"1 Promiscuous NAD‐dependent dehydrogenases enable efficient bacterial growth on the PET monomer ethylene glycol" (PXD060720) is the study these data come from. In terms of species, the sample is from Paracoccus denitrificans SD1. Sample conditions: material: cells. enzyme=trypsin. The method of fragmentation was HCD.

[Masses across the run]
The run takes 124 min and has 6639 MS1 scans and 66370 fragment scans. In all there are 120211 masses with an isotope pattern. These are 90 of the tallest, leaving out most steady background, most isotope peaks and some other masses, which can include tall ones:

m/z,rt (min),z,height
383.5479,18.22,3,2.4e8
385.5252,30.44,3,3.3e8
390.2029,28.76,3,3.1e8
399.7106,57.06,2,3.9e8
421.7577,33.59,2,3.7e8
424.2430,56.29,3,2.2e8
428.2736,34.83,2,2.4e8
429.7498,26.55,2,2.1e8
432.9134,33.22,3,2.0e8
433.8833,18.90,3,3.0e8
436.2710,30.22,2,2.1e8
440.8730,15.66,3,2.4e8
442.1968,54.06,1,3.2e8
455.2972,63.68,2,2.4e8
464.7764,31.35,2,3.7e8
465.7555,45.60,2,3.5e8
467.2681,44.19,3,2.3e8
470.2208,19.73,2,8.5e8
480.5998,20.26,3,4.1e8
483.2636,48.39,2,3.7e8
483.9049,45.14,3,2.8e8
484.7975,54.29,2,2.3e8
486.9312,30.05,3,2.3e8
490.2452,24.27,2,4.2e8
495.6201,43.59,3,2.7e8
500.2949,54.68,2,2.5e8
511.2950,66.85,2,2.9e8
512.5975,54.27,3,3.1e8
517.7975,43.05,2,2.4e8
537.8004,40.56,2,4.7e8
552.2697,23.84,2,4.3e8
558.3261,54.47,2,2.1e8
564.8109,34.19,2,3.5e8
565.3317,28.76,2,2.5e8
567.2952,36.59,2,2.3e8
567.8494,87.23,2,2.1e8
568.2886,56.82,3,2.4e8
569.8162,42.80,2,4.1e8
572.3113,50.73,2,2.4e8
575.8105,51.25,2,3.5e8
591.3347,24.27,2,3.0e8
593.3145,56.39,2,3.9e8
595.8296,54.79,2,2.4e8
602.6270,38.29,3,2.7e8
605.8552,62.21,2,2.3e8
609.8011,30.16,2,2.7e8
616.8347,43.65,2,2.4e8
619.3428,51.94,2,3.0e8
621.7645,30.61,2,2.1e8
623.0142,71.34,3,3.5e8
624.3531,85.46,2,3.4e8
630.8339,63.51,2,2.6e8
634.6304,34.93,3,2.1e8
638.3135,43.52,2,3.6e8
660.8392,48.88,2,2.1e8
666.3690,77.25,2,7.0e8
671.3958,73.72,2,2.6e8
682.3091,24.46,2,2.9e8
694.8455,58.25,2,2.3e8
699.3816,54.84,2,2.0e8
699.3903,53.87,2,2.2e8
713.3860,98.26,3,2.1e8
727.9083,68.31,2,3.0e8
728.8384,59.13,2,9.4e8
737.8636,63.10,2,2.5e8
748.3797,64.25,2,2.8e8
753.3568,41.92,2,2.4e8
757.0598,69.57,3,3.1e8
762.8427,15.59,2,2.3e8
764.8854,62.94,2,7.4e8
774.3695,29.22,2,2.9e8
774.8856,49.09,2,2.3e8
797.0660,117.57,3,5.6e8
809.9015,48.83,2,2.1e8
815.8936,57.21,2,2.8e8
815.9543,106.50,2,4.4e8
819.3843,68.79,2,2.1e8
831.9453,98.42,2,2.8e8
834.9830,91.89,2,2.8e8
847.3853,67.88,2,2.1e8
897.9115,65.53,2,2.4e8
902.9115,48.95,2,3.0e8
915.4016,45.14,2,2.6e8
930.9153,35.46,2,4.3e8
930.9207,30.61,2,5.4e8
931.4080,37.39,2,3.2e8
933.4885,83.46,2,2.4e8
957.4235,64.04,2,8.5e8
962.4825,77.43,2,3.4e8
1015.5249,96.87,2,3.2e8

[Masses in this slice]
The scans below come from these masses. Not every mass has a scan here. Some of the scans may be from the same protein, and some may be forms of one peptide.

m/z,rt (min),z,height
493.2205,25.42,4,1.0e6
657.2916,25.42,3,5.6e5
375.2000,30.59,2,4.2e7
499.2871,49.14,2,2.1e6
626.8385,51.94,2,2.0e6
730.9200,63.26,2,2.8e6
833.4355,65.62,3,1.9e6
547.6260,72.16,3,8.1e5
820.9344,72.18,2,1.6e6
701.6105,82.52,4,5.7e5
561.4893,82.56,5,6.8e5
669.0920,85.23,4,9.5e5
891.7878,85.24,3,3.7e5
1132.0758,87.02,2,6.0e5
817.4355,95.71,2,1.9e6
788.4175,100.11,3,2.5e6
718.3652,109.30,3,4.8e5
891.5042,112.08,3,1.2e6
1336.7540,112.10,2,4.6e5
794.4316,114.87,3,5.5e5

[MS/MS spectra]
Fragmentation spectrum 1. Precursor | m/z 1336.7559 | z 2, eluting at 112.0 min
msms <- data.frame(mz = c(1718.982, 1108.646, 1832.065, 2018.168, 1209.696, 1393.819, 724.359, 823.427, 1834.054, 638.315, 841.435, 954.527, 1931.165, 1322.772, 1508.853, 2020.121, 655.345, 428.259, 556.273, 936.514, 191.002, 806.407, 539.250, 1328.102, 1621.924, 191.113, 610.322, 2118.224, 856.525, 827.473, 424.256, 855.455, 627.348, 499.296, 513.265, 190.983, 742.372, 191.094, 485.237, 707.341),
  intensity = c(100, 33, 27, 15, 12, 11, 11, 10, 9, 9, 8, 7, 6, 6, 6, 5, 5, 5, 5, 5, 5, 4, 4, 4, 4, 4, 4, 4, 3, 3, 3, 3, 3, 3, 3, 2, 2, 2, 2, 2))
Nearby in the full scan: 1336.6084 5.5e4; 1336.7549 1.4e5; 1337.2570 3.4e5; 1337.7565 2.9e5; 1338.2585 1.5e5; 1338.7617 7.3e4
Assignment: AALGNEVSVLPLDALTPALTNLAGPVR
Reliability: secure, 99%
Protein: Peptidase M24 (Pden_2193, A1B441)
Assigned peaks: 428.259 y4+, 499.296 y5+, 539.250 b6-NH3+, 556.273 b6+, 627.348 a7+, 638.315 b7-NH3+, 655.345 b7+, 724.359 b8-H2O+, 742.372 b8+, 823.427 b9-H2O+, 827.473 y8+, 841.435 b9+, 936.514 b10-H2O+, 954.527 b10+, 1108.646 y11+, 1209.696 y12+, 1322.772 y13+, 1393.819 y14+, 1508.853 y15+, 1621.924 y16+, 1718.982 y17+, 1832.065 y18+, 2018.168 y20+

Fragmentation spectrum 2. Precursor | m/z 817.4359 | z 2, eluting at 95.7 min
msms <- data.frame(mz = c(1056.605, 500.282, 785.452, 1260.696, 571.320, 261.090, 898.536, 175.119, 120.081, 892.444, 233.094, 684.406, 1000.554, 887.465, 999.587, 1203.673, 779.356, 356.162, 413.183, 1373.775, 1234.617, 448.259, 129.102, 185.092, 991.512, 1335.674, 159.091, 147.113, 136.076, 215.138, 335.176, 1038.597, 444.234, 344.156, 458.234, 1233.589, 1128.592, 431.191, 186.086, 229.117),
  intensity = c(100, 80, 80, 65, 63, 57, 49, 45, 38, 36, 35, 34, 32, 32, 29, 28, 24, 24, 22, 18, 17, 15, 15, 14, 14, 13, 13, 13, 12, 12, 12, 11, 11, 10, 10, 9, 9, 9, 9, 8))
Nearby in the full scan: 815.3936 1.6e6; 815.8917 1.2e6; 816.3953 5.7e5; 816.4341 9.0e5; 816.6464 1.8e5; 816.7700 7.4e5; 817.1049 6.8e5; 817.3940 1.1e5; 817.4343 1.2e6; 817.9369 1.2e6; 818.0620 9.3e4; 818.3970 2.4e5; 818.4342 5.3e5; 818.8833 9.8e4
Assignment: EMLGFGTLTLAPIDR
Reliability: secure, 99%
Protein: Peptidase M24 (Pden_2193, A1B441)
Assigned peaks: 120.081 imm F, 175.119 y1+, 215.138 int. TL, 229.117 int. ID, 233.094 a2+, 261.090 b2+, 356.162 b3-H2O+, 413.183 b4-H2O+, 431.191 b4+, 500.282 y4+, 571.320 y5+, 684.406 y6+, 785.452 y7+, 898.536 y8+, 999.587 y9+, 1038.597 y10-H2O+, 1056.605 y10+, 1203.673 y11+, 1260.696 y12+, 1373.775 y13+

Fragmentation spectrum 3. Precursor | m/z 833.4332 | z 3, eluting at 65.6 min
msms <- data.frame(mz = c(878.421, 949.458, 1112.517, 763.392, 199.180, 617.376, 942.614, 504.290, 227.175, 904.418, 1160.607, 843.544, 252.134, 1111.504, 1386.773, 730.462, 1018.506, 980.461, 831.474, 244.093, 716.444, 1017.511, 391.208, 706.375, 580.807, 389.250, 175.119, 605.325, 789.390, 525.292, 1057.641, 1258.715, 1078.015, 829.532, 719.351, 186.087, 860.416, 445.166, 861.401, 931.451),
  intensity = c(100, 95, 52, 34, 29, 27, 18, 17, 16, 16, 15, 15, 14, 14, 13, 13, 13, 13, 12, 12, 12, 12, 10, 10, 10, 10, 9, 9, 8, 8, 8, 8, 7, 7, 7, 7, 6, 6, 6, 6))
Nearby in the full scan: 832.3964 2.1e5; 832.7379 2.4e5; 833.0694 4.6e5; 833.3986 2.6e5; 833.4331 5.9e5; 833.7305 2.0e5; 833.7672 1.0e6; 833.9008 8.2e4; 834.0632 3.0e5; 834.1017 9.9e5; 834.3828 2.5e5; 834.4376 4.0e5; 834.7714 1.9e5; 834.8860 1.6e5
Assignment: ILPGHVLLVDSGGQYAN[+0.9840]GTTDITR
Reliability: secure, 99%
Protein: Peptidase M24 (Pden_2193, A1B441)
Assigned peaks: 175.119 y1+, 186.087 int. GQ, 199.180 a2+, 227.175 b2+, 244.093 int. AN[+0.9840]G, 389.250 y3+, 391.208 int. PGHV, 504.290 int. PGHVL, 605.325 y5+, 617.376 b6+, 706.375 y6+, 730.462 b7+, 763.392 y7+, 843.544 b8+, 860.416 y8-H2O+, 861.401 y8-NH3+, 878.421 y8+, 931.451 y9-H2O+, 942.614 b9+, 949.458 y9+, 1057.641 b10+, 1112.517 y10+, 1258.715 b13+, 1386.773 b14+

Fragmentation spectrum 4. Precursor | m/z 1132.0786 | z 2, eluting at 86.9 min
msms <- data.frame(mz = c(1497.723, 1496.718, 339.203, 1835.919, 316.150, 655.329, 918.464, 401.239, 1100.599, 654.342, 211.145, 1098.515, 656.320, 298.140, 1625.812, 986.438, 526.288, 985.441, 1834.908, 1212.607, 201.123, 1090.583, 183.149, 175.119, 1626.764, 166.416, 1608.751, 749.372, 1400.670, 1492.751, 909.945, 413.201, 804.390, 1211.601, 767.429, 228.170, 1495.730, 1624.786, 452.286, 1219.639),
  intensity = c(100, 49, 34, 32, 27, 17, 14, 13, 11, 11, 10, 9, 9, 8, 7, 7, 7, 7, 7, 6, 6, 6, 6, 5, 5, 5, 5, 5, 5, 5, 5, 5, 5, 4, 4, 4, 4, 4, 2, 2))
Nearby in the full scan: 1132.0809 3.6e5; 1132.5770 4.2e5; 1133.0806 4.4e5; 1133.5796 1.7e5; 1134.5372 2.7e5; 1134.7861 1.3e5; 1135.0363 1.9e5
Assignment: ISDIPLQPGMILSNEPGYYR
Reliability: secure, 99%
Protein: Peptidase M24 (Pden_2193, A1B441)
Assigned peaks: 175.119 y1+, 201.123 b2+, 298.140 b3-H2O+, 316.150 b3+, 339.203 int. PLQ, 413.201 int. SDIP, 452.286 int. IPLQ, 526.288 b5+, 655.329 y5+, 767.429 b7+, 804.390 y14-NH3++, 985.441 y8+, 986.438 y8+ isotope, 1098.515 y9+, 1211.601 y10+, 1212.607 y10+ isotope, 1496.718 y13+, 1624.786 y14+, 1834.908 y16+

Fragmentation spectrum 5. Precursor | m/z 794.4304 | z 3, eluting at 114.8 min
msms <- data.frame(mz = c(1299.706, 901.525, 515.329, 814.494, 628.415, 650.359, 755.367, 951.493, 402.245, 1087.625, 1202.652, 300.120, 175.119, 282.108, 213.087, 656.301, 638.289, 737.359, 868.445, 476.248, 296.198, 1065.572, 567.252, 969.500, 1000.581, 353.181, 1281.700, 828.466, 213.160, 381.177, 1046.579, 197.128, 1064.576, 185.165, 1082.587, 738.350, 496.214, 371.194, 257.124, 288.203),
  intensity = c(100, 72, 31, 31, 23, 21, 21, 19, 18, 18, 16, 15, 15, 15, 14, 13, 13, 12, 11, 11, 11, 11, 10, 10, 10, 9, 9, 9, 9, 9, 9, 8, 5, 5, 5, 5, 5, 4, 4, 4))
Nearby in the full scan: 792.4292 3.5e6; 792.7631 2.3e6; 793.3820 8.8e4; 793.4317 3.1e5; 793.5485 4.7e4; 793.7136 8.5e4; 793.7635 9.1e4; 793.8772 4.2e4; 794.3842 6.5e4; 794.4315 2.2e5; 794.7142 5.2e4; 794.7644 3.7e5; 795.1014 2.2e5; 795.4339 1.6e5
Assignment: EAGQQAAVLTLPDSVSWLLNIR
Reliability: secure, 99%
Protein: Peptidase M24 (Pden_2193, A1B441)
Assigned peaks: 175.119 y1+, 185.165 int. VL-CO, 213.087 int. PD, 213.160 int. VL, 257.124 int. QQ, 282.108 int. PDS-H2O, 288.203 y2+, 300.120 int. PDS, 402.245 y3+, 496.214 b5-H2O+, 515.329 y4+, 567.252 b6-H2O+, 628.415 y5+, 638.289 b7-H2O+, 650.359 y11++, 656.301 b7+, 737.359 b8-H2O+, 755.367 b8+, 814.494 y6+, 868.445 b9+, 901.525 y7+, 951.493 b10-H2O+, 969.500 b10+, 1064.576 b11-H2O+, 1082.587 b11+, 1087.625 y9+, 1202.652 y10+, 1281.700 y11-H2O+, 1299.706 y11+

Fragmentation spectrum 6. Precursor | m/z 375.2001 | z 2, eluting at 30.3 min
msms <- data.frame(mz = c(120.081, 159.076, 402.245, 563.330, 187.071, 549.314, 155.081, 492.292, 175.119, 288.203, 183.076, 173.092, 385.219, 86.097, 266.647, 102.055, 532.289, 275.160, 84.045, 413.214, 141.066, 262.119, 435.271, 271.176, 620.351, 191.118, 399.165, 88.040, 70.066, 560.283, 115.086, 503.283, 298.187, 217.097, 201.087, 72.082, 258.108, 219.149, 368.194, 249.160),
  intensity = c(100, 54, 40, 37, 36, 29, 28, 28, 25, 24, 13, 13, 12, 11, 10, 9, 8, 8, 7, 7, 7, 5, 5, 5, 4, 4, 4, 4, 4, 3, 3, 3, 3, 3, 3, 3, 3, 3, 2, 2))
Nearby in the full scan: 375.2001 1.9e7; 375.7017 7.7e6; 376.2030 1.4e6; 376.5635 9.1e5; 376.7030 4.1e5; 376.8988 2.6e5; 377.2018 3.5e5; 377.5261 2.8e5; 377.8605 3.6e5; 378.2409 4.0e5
Assignment: DAAGFIR
Reliability: favoured, 80%
Protein: Argininosuccinate synthase (argG, A1AZB7), if the peptide is right
Assigned peaks: 86.097 imm L/I, 88.040 a1+, 120.081 imm F, 159.076 a2+, 175.119 y1+, 187.071 b2+, 258.108 b3+, 271.176 y2-NH3+, 288.203 y2+, 435.271 y3+, 492.292 y4+, 563.330 y5+

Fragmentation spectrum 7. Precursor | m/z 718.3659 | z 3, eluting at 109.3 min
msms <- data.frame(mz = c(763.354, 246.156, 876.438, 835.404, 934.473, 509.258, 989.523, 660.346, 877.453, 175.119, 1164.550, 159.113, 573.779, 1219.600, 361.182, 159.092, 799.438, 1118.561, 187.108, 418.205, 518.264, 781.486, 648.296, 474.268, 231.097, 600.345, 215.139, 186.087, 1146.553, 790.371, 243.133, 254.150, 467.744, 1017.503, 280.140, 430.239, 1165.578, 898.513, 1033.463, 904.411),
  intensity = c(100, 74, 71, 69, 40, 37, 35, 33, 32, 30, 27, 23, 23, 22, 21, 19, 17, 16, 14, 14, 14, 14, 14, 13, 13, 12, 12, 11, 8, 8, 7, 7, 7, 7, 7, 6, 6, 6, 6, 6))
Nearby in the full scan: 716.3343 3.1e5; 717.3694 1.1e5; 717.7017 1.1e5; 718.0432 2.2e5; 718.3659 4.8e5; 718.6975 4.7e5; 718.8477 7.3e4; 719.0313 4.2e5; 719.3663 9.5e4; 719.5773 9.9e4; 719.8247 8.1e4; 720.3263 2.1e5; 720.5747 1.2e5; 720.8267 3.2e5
Assignment: AAHLQDGAAVTELLCWLDAR
Reliability: probable, 90%
Protein: Peptidase M24 (Pden_2193, A1B441)
Assigned peaks: 159.092 imm W, 175.119 y1+, 215.139 int. EL-CO, 231.097 int. TE, 243.133 int. EL, 246.156 y2+, 280.140 b3+, 361.182 y3+, 418.205 b9++, 467.744 b10++, 474.268 y4+, 509.258 b11-H2O++, 518.264 b11++, 573.779 b12-H2O++, 660.346 y5+, 763.354 y6+, 835.404 b9+, 876.438 y7+, 934.473 b10+, 989.523 y8+, 1017.503 b11-H2O+, 1118.561 y9+, 1146.553 b12-H2O+
Probably co-isolated: DGTAPAQLAEWLVAQGLGPTR/3 at m/z 717.71, with 430.239 y4+, 600.345 y6+, 799.438 y8+, 898.513 y9+

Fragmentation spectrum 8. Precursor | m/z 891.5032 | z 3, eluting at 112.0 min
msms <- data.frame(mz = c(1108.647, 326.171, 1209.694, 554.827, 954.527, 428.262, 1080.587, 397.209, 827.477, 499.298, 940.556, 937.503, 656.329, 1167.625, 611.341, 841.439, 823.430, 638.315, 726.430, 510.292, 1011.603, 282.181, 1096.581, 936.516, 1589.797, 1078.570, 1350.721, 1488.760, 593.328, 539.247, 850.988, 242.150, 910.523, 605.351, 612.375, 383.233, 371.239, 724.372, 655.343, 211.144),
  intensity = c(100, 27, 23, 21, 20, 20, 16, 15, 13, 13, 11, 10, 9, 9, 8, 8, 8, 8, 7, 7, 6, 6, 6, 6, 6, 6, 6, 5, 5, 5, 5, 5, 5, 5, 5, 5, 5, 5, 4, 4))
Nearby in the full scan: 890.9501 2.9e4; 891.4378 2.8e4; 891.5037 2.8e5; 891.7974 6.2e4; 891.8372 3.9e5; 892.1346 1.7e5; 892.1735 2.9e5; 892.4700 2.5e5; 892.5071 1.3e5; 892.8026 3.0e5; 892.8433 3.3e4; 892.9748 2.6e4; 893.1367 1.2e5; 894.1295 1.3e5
Same neutral mass as scan 1, at another charge and at about the same time. Shared peaks include that scan's b7+, b9+, b10+, y4+, y5+, y8+, y11+ and y12+.
Assignment: AALGNEVSVLPLDALTPALTNLAGPVR
Reliability: secure, 99%
Protein: Peptidase M24 (Pden_2193, A1B441)
Assigned peaks: 211.144 int. LP, 242.150 int. ALG, 282.181 int. PAL, 326.171 int. PLD, 371.239 y3+, 397.209 int. PLDA, 428.262 y4+, 499.298 y5+, 510.292 int. PLDAL, 539.247 b6-NH3+, 554.827 y11++, 605.351 y12++, 611.341 int. PLDALT, 612.375 y6+, 638.315 b7-NH3+, 655.343 b7+, 724.372 b8-H2O+, 726.430 y7+, 823.430 b9-H2O+, 827.477 y8+, 841.439 b9+, 850.988 y17-H2O++, 936.516 b10-H2O+, 937.503 b10-NH3+, 940.556 y9+, 954.527 b10+, 1011.603 y10+, 1108.647 y11+, 1209.694 y12+, 1350.721 b14+

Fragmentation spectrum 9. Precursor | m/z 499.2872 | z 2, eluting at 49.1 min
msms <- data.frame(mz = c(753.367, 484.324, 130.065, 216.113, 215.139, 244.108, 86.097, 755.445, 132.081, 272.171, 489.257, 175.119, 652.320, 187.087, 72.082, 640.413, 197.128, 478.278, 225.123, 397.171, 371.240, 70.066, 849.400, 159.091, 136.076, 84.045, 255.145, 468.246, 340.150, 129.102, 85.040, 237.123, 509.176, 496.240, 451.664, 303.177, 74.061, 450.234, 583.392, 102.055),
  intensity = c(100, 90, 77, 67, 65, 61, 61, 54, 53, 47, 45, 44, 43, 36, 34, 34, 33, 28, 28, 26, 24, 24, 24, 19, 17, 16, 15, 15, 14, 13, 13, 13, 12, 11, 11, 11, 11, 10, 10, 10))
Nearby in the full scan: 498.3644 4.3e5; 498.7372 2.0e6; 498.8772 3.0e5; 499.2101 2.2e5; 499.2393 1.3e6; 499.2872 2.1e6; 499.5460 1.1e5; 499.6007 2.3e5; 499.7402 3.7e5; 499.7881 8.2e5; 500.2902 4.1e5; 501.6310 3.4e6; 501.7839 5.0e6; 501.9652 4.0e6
Assignment: ELDGVLVPR
Reliability: secure, 99%
Protein: Peptidase M24 (Pden_2193, A1B441)
Assigned peaks: 70.066 imm P, 72.082 imm V, 84.045 imm E-H2O, 86.097 imm L/I, 102.055 a1+, 175.119 y1+, 197.128 int. VP, 215.139 a2+, 225.123 b2-H2O+, 255.145 y2-NH3+, 272.171 y2+, 340.150 b3-H2O+, 371.240 y3+, 397.171 b4-H2O+, 484.324 y4+, 496.240 b5-H2O+, 583.392 y5+, 640.413 y6+, 755.445 y7+

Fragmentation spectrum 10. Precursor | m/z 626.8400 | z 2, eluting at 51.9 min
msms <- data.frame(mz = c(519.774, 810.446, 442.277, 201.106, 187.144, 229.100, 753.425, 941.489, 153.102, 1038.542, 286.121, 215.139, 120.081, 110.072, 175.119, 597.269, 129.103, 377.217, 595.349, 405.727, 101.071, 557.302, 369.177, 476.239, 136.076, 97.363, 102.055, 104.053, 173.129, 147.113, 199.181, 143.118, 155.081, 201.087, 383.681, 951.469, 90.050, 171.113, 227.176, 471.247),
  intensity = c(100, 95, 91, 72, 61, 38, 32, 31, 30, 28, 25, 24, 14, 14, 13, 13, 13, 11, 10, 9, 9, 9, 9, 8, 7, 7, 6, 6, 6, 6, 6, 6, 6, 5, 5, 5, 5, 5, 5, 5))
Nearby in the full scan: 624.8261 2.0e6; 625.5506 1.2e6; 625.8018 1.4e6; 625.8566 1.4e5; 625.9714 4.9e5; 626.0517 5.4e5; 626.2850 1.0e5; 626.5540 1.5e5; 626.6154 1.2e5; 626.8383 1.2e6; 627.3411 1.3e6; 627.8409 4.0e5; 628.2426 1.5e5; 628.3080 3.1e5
Assignment: TLPMGPVDPAVR
Reliability: secure, 99%
Protein: Peptidase M24 (Pden_2193, A1B441)
Assigned peaks: 104.053 imm M, 143.118 int. AV-CO, 155.081 int. GP, 171.113 int. AV, 175.119 y1+, 187.144 a2+, 201.106 int. PM-CO, 215.139 b2+, 229.100 int. PM, 286.121 int. PMG, 369.177 int. GPVD, 377.217 y7++, 405.727 y8++, 442.277 y4+, 471.247 y9++, 519.774 y10++, 557.302 y5+, 597.269 int. PMGPVD, 753.425 y7+, 810.446 y8+, 941.489 y9+, 1038.542 y10+

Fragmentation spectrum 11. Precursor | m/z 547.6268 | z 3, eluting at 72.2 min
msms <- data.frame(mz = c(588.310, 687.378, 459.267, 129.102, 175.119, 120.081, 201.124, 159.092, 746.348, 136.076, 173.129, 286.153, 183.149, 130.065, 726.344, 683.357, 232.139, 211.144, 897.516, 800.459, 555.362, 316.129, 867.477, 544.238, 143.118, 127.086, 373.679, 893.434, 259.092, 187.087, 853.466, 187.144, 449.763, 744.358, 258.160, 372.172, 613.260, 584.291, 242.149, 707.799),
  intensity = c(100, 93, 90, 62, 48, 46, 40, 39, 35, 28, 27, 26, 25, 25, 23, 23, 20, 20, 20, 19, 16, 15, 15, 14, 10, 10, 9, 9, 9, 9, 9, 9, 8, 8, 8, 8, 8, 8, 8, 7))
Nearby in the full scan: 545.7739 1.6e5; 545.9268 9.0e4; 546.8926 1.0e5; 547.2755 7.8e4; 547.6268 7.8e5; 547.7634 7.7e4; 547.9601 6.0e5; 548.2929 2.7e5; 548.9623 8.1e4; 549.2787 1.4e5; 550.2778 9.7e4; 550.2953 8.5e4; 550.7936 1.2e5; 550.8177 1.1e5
Assignment: VWEEISPLVEGQVR
Reliability: secure, 99%
Protein: Peptidase M24 (Pden_2193, A1B441)
Assigned peaks: 159.092 imm W, 173.129 int. IS-CO, 175.119 y1+, 183.149 int. PL-CO, 201.124 int. IS, 211.144 int. PL, 258.160 a2+, 259.092 int. EE, 286.153 b2+, 316.129 int. WE, 459.267 y4+, 544.238 b4+, 588.310 y5+, 687.378 y6+, 726.344 b6-H2O+, 744.358 b6+, 800.459 y7+, 897.516 y8+

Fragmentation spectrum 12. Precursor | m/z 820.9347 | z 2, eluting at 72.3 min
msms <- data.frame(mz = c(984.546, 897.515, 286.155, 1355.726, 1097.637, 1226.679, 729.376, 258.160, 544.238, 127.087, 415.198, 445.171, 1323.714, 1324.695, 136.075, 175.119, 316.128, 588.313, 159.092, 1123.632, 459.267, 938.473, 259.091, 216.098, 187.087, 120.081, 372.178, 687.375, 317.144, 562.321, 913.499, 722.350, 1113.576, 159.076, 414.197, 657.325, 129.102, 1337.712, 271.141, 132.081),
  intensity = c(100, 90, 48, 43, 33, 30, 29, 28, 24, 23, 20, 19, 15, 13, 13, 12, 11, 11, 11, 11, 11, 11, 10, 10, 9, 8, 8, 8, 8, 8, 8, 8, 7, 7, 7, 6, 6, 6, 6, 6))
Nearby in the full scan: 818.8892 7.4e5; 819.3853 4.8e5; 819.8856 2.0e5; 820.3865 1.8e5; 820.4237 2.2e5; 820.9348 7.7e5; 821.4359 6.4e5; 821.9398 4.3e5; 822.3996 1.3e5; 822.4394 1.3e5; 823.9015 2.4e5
The same neutral mass as scan 11, at another charge and at about the same time. Shared peaks include scan 11's b2+, b4+, y1+, y4+, y5+, y6+ and y8+.
Assignment: VWEEISPLVEGQVR
Reliability: secure, 99%
Protein: Peptidase M24 (Pden_2193, A1B441)
Assigned peaks: 159.092 imm W, 175.119 y1+, 258.160 a2+, 259.091 int. EE, 286.155 b2+, 316.128 int. WE, 372.178 int. EEI, 414.197 int. VEGQ, 415.198 b3+, 445.171 int. WEE, 459.267 y4+, 544.238 b4+, 588.313 y5+, 657.325 b5+, 687.375 y6+, 897.515 y8+, 984.546 y9+, 1097.637 y10+, 1226.679 y11+, 1337.712 y12-H2O+, 1355.726 y12+

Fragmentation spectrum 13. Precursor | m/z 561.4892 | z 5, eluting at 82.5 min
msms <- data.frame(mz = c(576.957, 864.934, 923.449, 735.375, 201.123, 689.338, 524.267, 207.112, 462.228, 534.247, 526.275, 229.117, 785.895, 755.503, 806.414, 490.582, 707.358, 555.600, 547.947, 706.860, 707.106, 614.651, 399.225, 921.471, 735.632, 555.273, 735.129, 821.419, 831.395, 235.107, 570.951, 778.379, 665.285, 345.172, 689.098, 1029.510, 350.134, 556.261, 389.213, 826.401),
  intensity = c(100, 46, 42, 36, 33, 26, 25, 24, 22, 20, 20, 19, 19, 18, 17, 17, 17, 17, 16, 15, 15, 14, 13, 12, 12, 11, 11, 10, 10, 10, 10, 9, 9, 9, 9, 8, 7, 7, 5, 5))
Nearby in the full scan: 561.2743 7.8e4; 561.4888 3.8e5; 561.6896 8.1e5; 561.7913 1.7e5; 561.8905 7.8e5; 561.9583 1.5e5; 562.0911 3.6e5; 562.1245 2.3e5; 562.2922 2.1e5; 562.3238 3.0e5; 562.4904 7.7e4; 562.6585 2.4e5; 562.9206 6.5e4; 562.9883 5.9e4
Assignment: GILDISFDTISATGPHAAIPHYHVDR
Reliability: secure, 99%
Protein: Peptidase M24 (Pden_2193, A1B441)
Assigned peaks: 201.123 int. IS, 207.112 int. SF-CO, 229.117 int. LD, 235.107 int. SF, 345.172 y5++, 350.134 int. SFD, 389.213 y3+, 399.225 b4+, 462.228 y7++, 490.582 y13+++, 524.267 y14+++, 526.275 y4+, 547.947 y15+++, 576.957 y16+++, 614.651 y17+++, 689.338 y5+, 706.860 y12++, 707.358 y12++ isotope, 735.375 y13++, 785.895 y14++, 821.419 y15++, 826.401 y6+, 864.934 y16++, 921.471 y17++, 923.449 y7+, 1029.510 y19++

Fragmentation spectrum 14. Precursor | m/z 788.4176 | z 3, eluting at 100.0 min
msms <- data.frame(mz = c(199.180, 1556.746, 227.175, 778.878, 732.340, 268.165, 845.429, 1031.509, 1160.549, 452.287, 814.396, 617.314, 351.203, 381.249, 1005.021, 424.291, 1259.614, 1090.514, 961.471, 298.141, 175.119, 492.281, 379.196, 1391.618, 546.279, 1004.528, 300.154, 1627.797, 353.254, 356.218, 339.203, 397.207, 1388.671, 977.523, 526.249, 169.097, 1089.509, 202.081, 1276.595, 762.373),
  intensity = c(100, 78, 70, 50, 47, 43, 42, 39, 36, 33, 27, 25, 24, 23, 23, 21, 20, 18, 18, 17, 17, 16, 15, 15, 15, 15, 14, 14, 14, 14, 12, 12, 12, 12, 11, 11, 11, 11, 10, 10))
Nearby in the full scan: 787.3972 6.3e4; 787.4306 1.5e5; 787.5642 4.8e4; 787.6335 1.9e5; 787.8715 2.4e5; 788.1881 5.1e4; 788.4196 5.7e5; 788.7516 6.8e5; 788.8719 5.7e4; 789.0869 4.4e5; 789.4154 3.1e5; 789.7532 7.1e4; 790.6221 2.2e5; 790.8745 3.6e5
Assignment: LIEPGLLAPAEVEWLDAYHAR
Reliability: secure, 99%
Protein: Peptidase M24 (Pden_2193, A1B441)
Assigned peaks: 169.097 int. AP, 175.119 y1+, 199.180 a2+, 227.175 b2+, 268.165 int. PGL, 298.141 int. PAE, 300.154 int. AEV, 356.218 b3+, 381.249 int. PGLL, 397.207 int. IEPG, 452.287 int. PGLLA, 492.281 b5-H2O+, 526.249 int. PAEVE, 546.279 y4+, 617.314 y5+, 732.340 y6+, 778.878 y13++, 814.396 y14++, 845.429 y7+, 1004.528 y18++, 1005.021 y18++ isotope, 1031.509 y8+, 1160.549 y9+, 1259.614 y10+, 1388.671 y11+, 1556.746 y13+, 1627.797 y14+

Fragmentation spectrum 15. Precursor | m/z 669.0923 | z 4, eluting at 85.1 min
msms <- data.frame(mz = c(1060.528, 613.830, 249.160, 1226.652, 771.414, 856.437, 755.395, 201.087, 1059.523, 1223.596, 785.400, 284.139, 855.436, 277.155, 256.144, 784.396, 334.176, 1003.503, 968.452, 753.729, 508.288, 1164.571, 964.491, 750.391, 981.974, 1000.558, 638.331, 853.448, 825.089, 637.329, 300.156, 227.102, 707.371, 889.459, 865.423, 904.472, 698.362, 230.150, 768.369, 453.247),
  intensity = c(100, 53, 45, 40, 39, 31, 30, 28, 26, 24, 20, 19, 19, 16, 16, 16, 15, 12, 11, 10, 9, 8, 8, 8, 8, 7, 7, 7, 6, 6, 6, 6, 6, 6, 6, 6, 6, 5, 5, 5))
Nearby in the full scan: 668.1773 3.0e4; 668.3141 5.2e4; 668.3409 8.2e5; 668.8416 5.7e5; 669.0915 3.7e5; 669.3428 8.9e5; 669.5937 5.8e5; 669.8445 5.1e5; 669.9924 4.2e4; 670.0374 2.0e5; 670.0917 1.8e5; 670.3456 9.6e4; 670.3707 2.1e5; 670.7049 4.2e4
Assignment: AEVDPAHFTPVPWPETKPAEWLR
Reliability: probable, 90%
Protein: Peptidase M24 (Pden_2193, A1B441)
Assigned peaks: 201.087 b2+, 300.156 b3+, 613.830 y10++, 698.362 y11-NH3++, 753.729 y19+++, 755.395 y12++, 771.414 y6+, 825.089 y21+++, 968.452 b9+, 1000.558 y8+, 1164.571 b11+, 1226.652 y10+

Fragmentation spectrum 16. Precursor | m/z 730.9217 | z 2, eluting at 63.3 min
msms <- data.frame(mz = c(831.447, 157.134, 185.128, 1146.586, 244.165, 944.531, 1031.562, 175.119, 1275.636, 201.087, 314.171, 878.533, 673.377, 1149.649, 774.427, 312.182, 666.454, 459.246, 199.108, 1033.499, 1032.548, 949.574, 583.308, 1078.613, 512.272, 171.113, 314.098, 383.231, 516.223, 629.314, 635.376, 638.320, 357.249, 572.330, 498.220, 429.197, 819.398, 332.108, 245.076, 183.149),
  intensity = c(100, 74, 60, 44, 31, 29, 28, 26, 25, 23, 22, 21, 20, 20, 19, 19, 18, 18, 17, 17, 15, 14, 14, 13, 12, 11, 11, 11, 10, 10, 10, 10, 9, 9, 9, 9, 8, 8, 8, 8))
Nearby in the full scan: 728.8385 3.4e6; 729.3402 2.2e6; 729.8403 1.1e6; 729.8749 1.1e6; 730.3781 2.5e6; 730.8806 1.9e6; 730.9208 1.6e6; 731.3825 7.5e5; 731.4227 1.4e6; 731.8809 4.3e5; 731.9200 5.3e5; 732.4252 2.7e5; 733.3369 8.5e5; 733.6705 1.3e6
Assignment: TPIAEAPDPVILPK
Reliability: secure, 99%
Protein: Peptidase M24 (Pden_2193, A1B441)
Assigned peaks: 171.113 a2+, 199.108 b2+, 244.165 y2+, 357.249 y3+, 383.231 b4+, 512.272 b5+, 583.308 b6+, 635.376 int. PDPVIL, 666.454 y6+, 878.533 y8+, 949.574 y9+, 1078.613 y10+, 1149.649 y11+
Probably co-isolated: ALEDSLGTTLFHR/2 at m/z 730.38, with 175.119 y1+, 185.128 b2+, 314.171 b3+, 429.197 b4+, 459.246 y3+, 572.330 y4+, 629.314 b6+, 673.377 y5+, 774.427 y6+, 831.447 y7+, 944.531 y8+, 1031.562 y9+, 1146.586 y10+, 1275.636 y11+

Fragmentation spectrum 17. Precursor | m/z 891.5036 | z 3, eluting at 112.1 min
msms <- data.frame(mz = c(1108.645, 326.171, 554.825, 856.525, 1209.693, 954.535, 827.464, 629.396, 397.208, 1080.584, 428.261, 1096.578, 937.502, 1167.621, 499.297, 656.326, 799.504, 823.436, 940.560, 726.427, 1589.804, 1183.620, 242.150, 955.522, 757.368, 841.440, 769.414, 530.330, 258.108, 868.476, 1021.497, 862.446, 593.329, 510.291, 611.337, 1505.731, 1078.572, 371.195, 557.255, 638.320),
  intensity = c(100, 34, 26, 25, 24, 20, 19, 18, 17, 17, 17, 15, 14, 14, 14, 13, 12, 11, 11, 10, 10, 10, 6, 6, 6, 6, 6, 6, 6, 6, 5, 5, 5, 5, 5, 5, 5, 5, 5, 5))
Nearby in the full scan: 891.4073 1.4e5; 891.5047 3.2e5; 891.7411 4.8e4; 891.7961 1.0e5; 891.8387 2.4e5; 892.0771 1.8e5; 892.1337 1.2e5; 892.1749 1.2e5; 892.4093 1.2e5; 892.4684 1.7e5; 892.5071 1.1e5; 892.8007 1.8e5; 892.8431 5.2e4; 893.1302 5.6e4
Same precursor as scan 8 and at about the same time. Shared peaks include that scan's y4+, y5+, y7+, y8+, y9+, y11+, y11++ and y12+.
Assignment: AALGNEVSVLPLDALTPALTNLAGPVR
Reliability: probable, 90%
Protein: Peptidase M24 (Pden_2193, A1B441)
Assigned peaks: 242.150 int. ALG, 326.171 int. PLD, 397.208 int. PLDA, 428.261 y4+, 499.297 y5+, 510.291 int. PLDAL, 554.825 y11++, 611.337 int. PLDALT, 726.427 y7+, 823.436 b9-H2O+, 827.464 y8+, 841.440 b9+, 937.502 b10-NH3+, 940.560 y9+, 1108.645 y11+, 1209.693 y12+

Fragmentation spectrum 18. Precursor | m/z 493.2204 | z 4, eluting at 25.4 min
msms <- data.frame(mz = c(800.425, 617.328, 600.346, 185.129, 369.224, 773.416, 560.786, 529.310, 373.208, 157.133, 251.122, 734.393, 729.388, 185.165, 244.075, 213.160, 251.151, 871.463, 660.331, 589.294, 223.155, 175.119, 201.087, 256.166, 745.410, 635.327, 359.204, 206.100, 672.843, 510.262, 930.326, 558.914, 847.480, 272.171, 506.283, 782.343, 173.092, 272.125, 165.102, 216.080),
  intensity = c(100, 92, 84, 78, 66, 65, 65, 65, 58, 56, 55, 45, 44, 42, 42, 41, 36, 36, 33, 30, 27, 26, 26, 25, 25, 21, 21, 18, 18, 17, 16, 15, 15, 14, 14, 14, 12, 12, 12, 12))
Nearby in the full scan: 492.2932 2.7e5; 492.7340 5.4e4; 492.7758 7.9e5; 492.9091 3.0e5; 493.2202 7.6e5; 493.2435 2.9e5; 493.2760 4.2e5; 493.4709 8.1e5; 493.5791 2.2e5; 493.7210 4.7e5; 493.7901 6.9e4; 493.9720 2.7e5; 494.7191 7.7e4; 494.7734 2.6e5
Assignment: MFQNYDSHSDPAAHPPR
Reliability: probable, 90%
Protein: Peptidase M24 (Pden_2193, A1B441)
Assigned peaks: 175.119 y1+, 251.122 a2+, 272.171 y2+, 369.224 y3+, 373.208 y7++, 506.283 y4+, 745.410 y7+, 782.343 y14++

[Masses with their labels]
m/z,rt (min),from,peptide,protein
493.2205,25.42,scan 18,MFQNYDSHSDPAAHPPR,Peptidase M24 (A1B441)
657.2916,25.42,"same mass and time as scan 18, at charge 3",MFQNYDSHSDPAAHPPR,Peptidase M24 (A1B441)
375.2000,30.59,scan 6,DAAGFIR (uncertain),"argG, if the peptide is right"
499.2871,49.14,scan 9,ELDGVLVPR,Peptidase M24 (A1B441)
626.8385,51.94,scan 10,TLPMGPVDPAVR,Peptidase M24 (A1B441)
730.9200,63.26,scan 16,TPIAEAPDPVILPK,Peptidase M24 (A1B441)
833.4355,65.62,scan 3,ILPGHVLLVDSGGQYAN[+0.9840]GTTDITR,Peptidase M24 (A1B441)
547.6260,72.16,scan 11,VWEEISPLVEGQVR,Peptidase M24 (A1B441)
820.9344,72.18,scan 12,VWEEISPLVEGQVR,Peptidase M24 (A1B441)
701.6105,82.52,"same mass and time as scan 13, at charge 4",GILDISFDTISATGPHAAIPHYHVDR,Peptidase M24 (A1B441)
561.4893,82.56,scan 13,GILDISFDTISATGPHAAIPHYHVDR,Peptidase M24 (A1B441)
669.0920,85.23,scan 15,AEVDPAHFTPVPWPETKPAEWLR,Peptidase M24 (A1B441)
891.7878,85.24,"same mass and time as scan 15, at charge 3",AEVDPAHFTPVPWPETKPAEWLR,Peptidase M24 (A1B441)
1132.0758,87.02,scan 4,ISDIPLQPGMILSNEPGYYR,Peptidase M24 (A1B441)
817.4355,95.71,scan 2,EMLGFGTLTLAPIDR,Peptidase M24 (A1B441)
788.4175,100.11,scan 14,LIEPGLLAPAEVEWLDAYHAR,Peptidase M24 (A1B441)
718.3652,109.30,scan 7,AAHLQDGAAVTELLCWLDAR,Peptidase M24 (A1B441)
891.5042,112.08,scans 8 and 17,AALGNEVSVLPLDALTPALTNLAGPVR,Peptidase M24 (A1B441)
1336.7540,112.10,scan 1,AALGNEVSVLPLDALTPALTNLAGPVR,Peptidase M24 (A1B441)
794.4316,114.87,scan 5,EAGQQAAVLTLPDSVSWLLNIR,Peptidase M24 (A1B441)

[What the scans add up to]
- Scans 1, 2, 3, 4, 5, 7, 8, 9, 10, 11, 12, 13, 14, 15, 16, 17 and 18: 14 peptides of Peptidase M24 (Pden_2193, A1B441). These scans cover residues 1-17, 29-37, 87-109, 192-213, 250-276, 295-308, 321-340, 366-391, 397-432, 498-517, 541-555 and 557-591 of its 605 residues.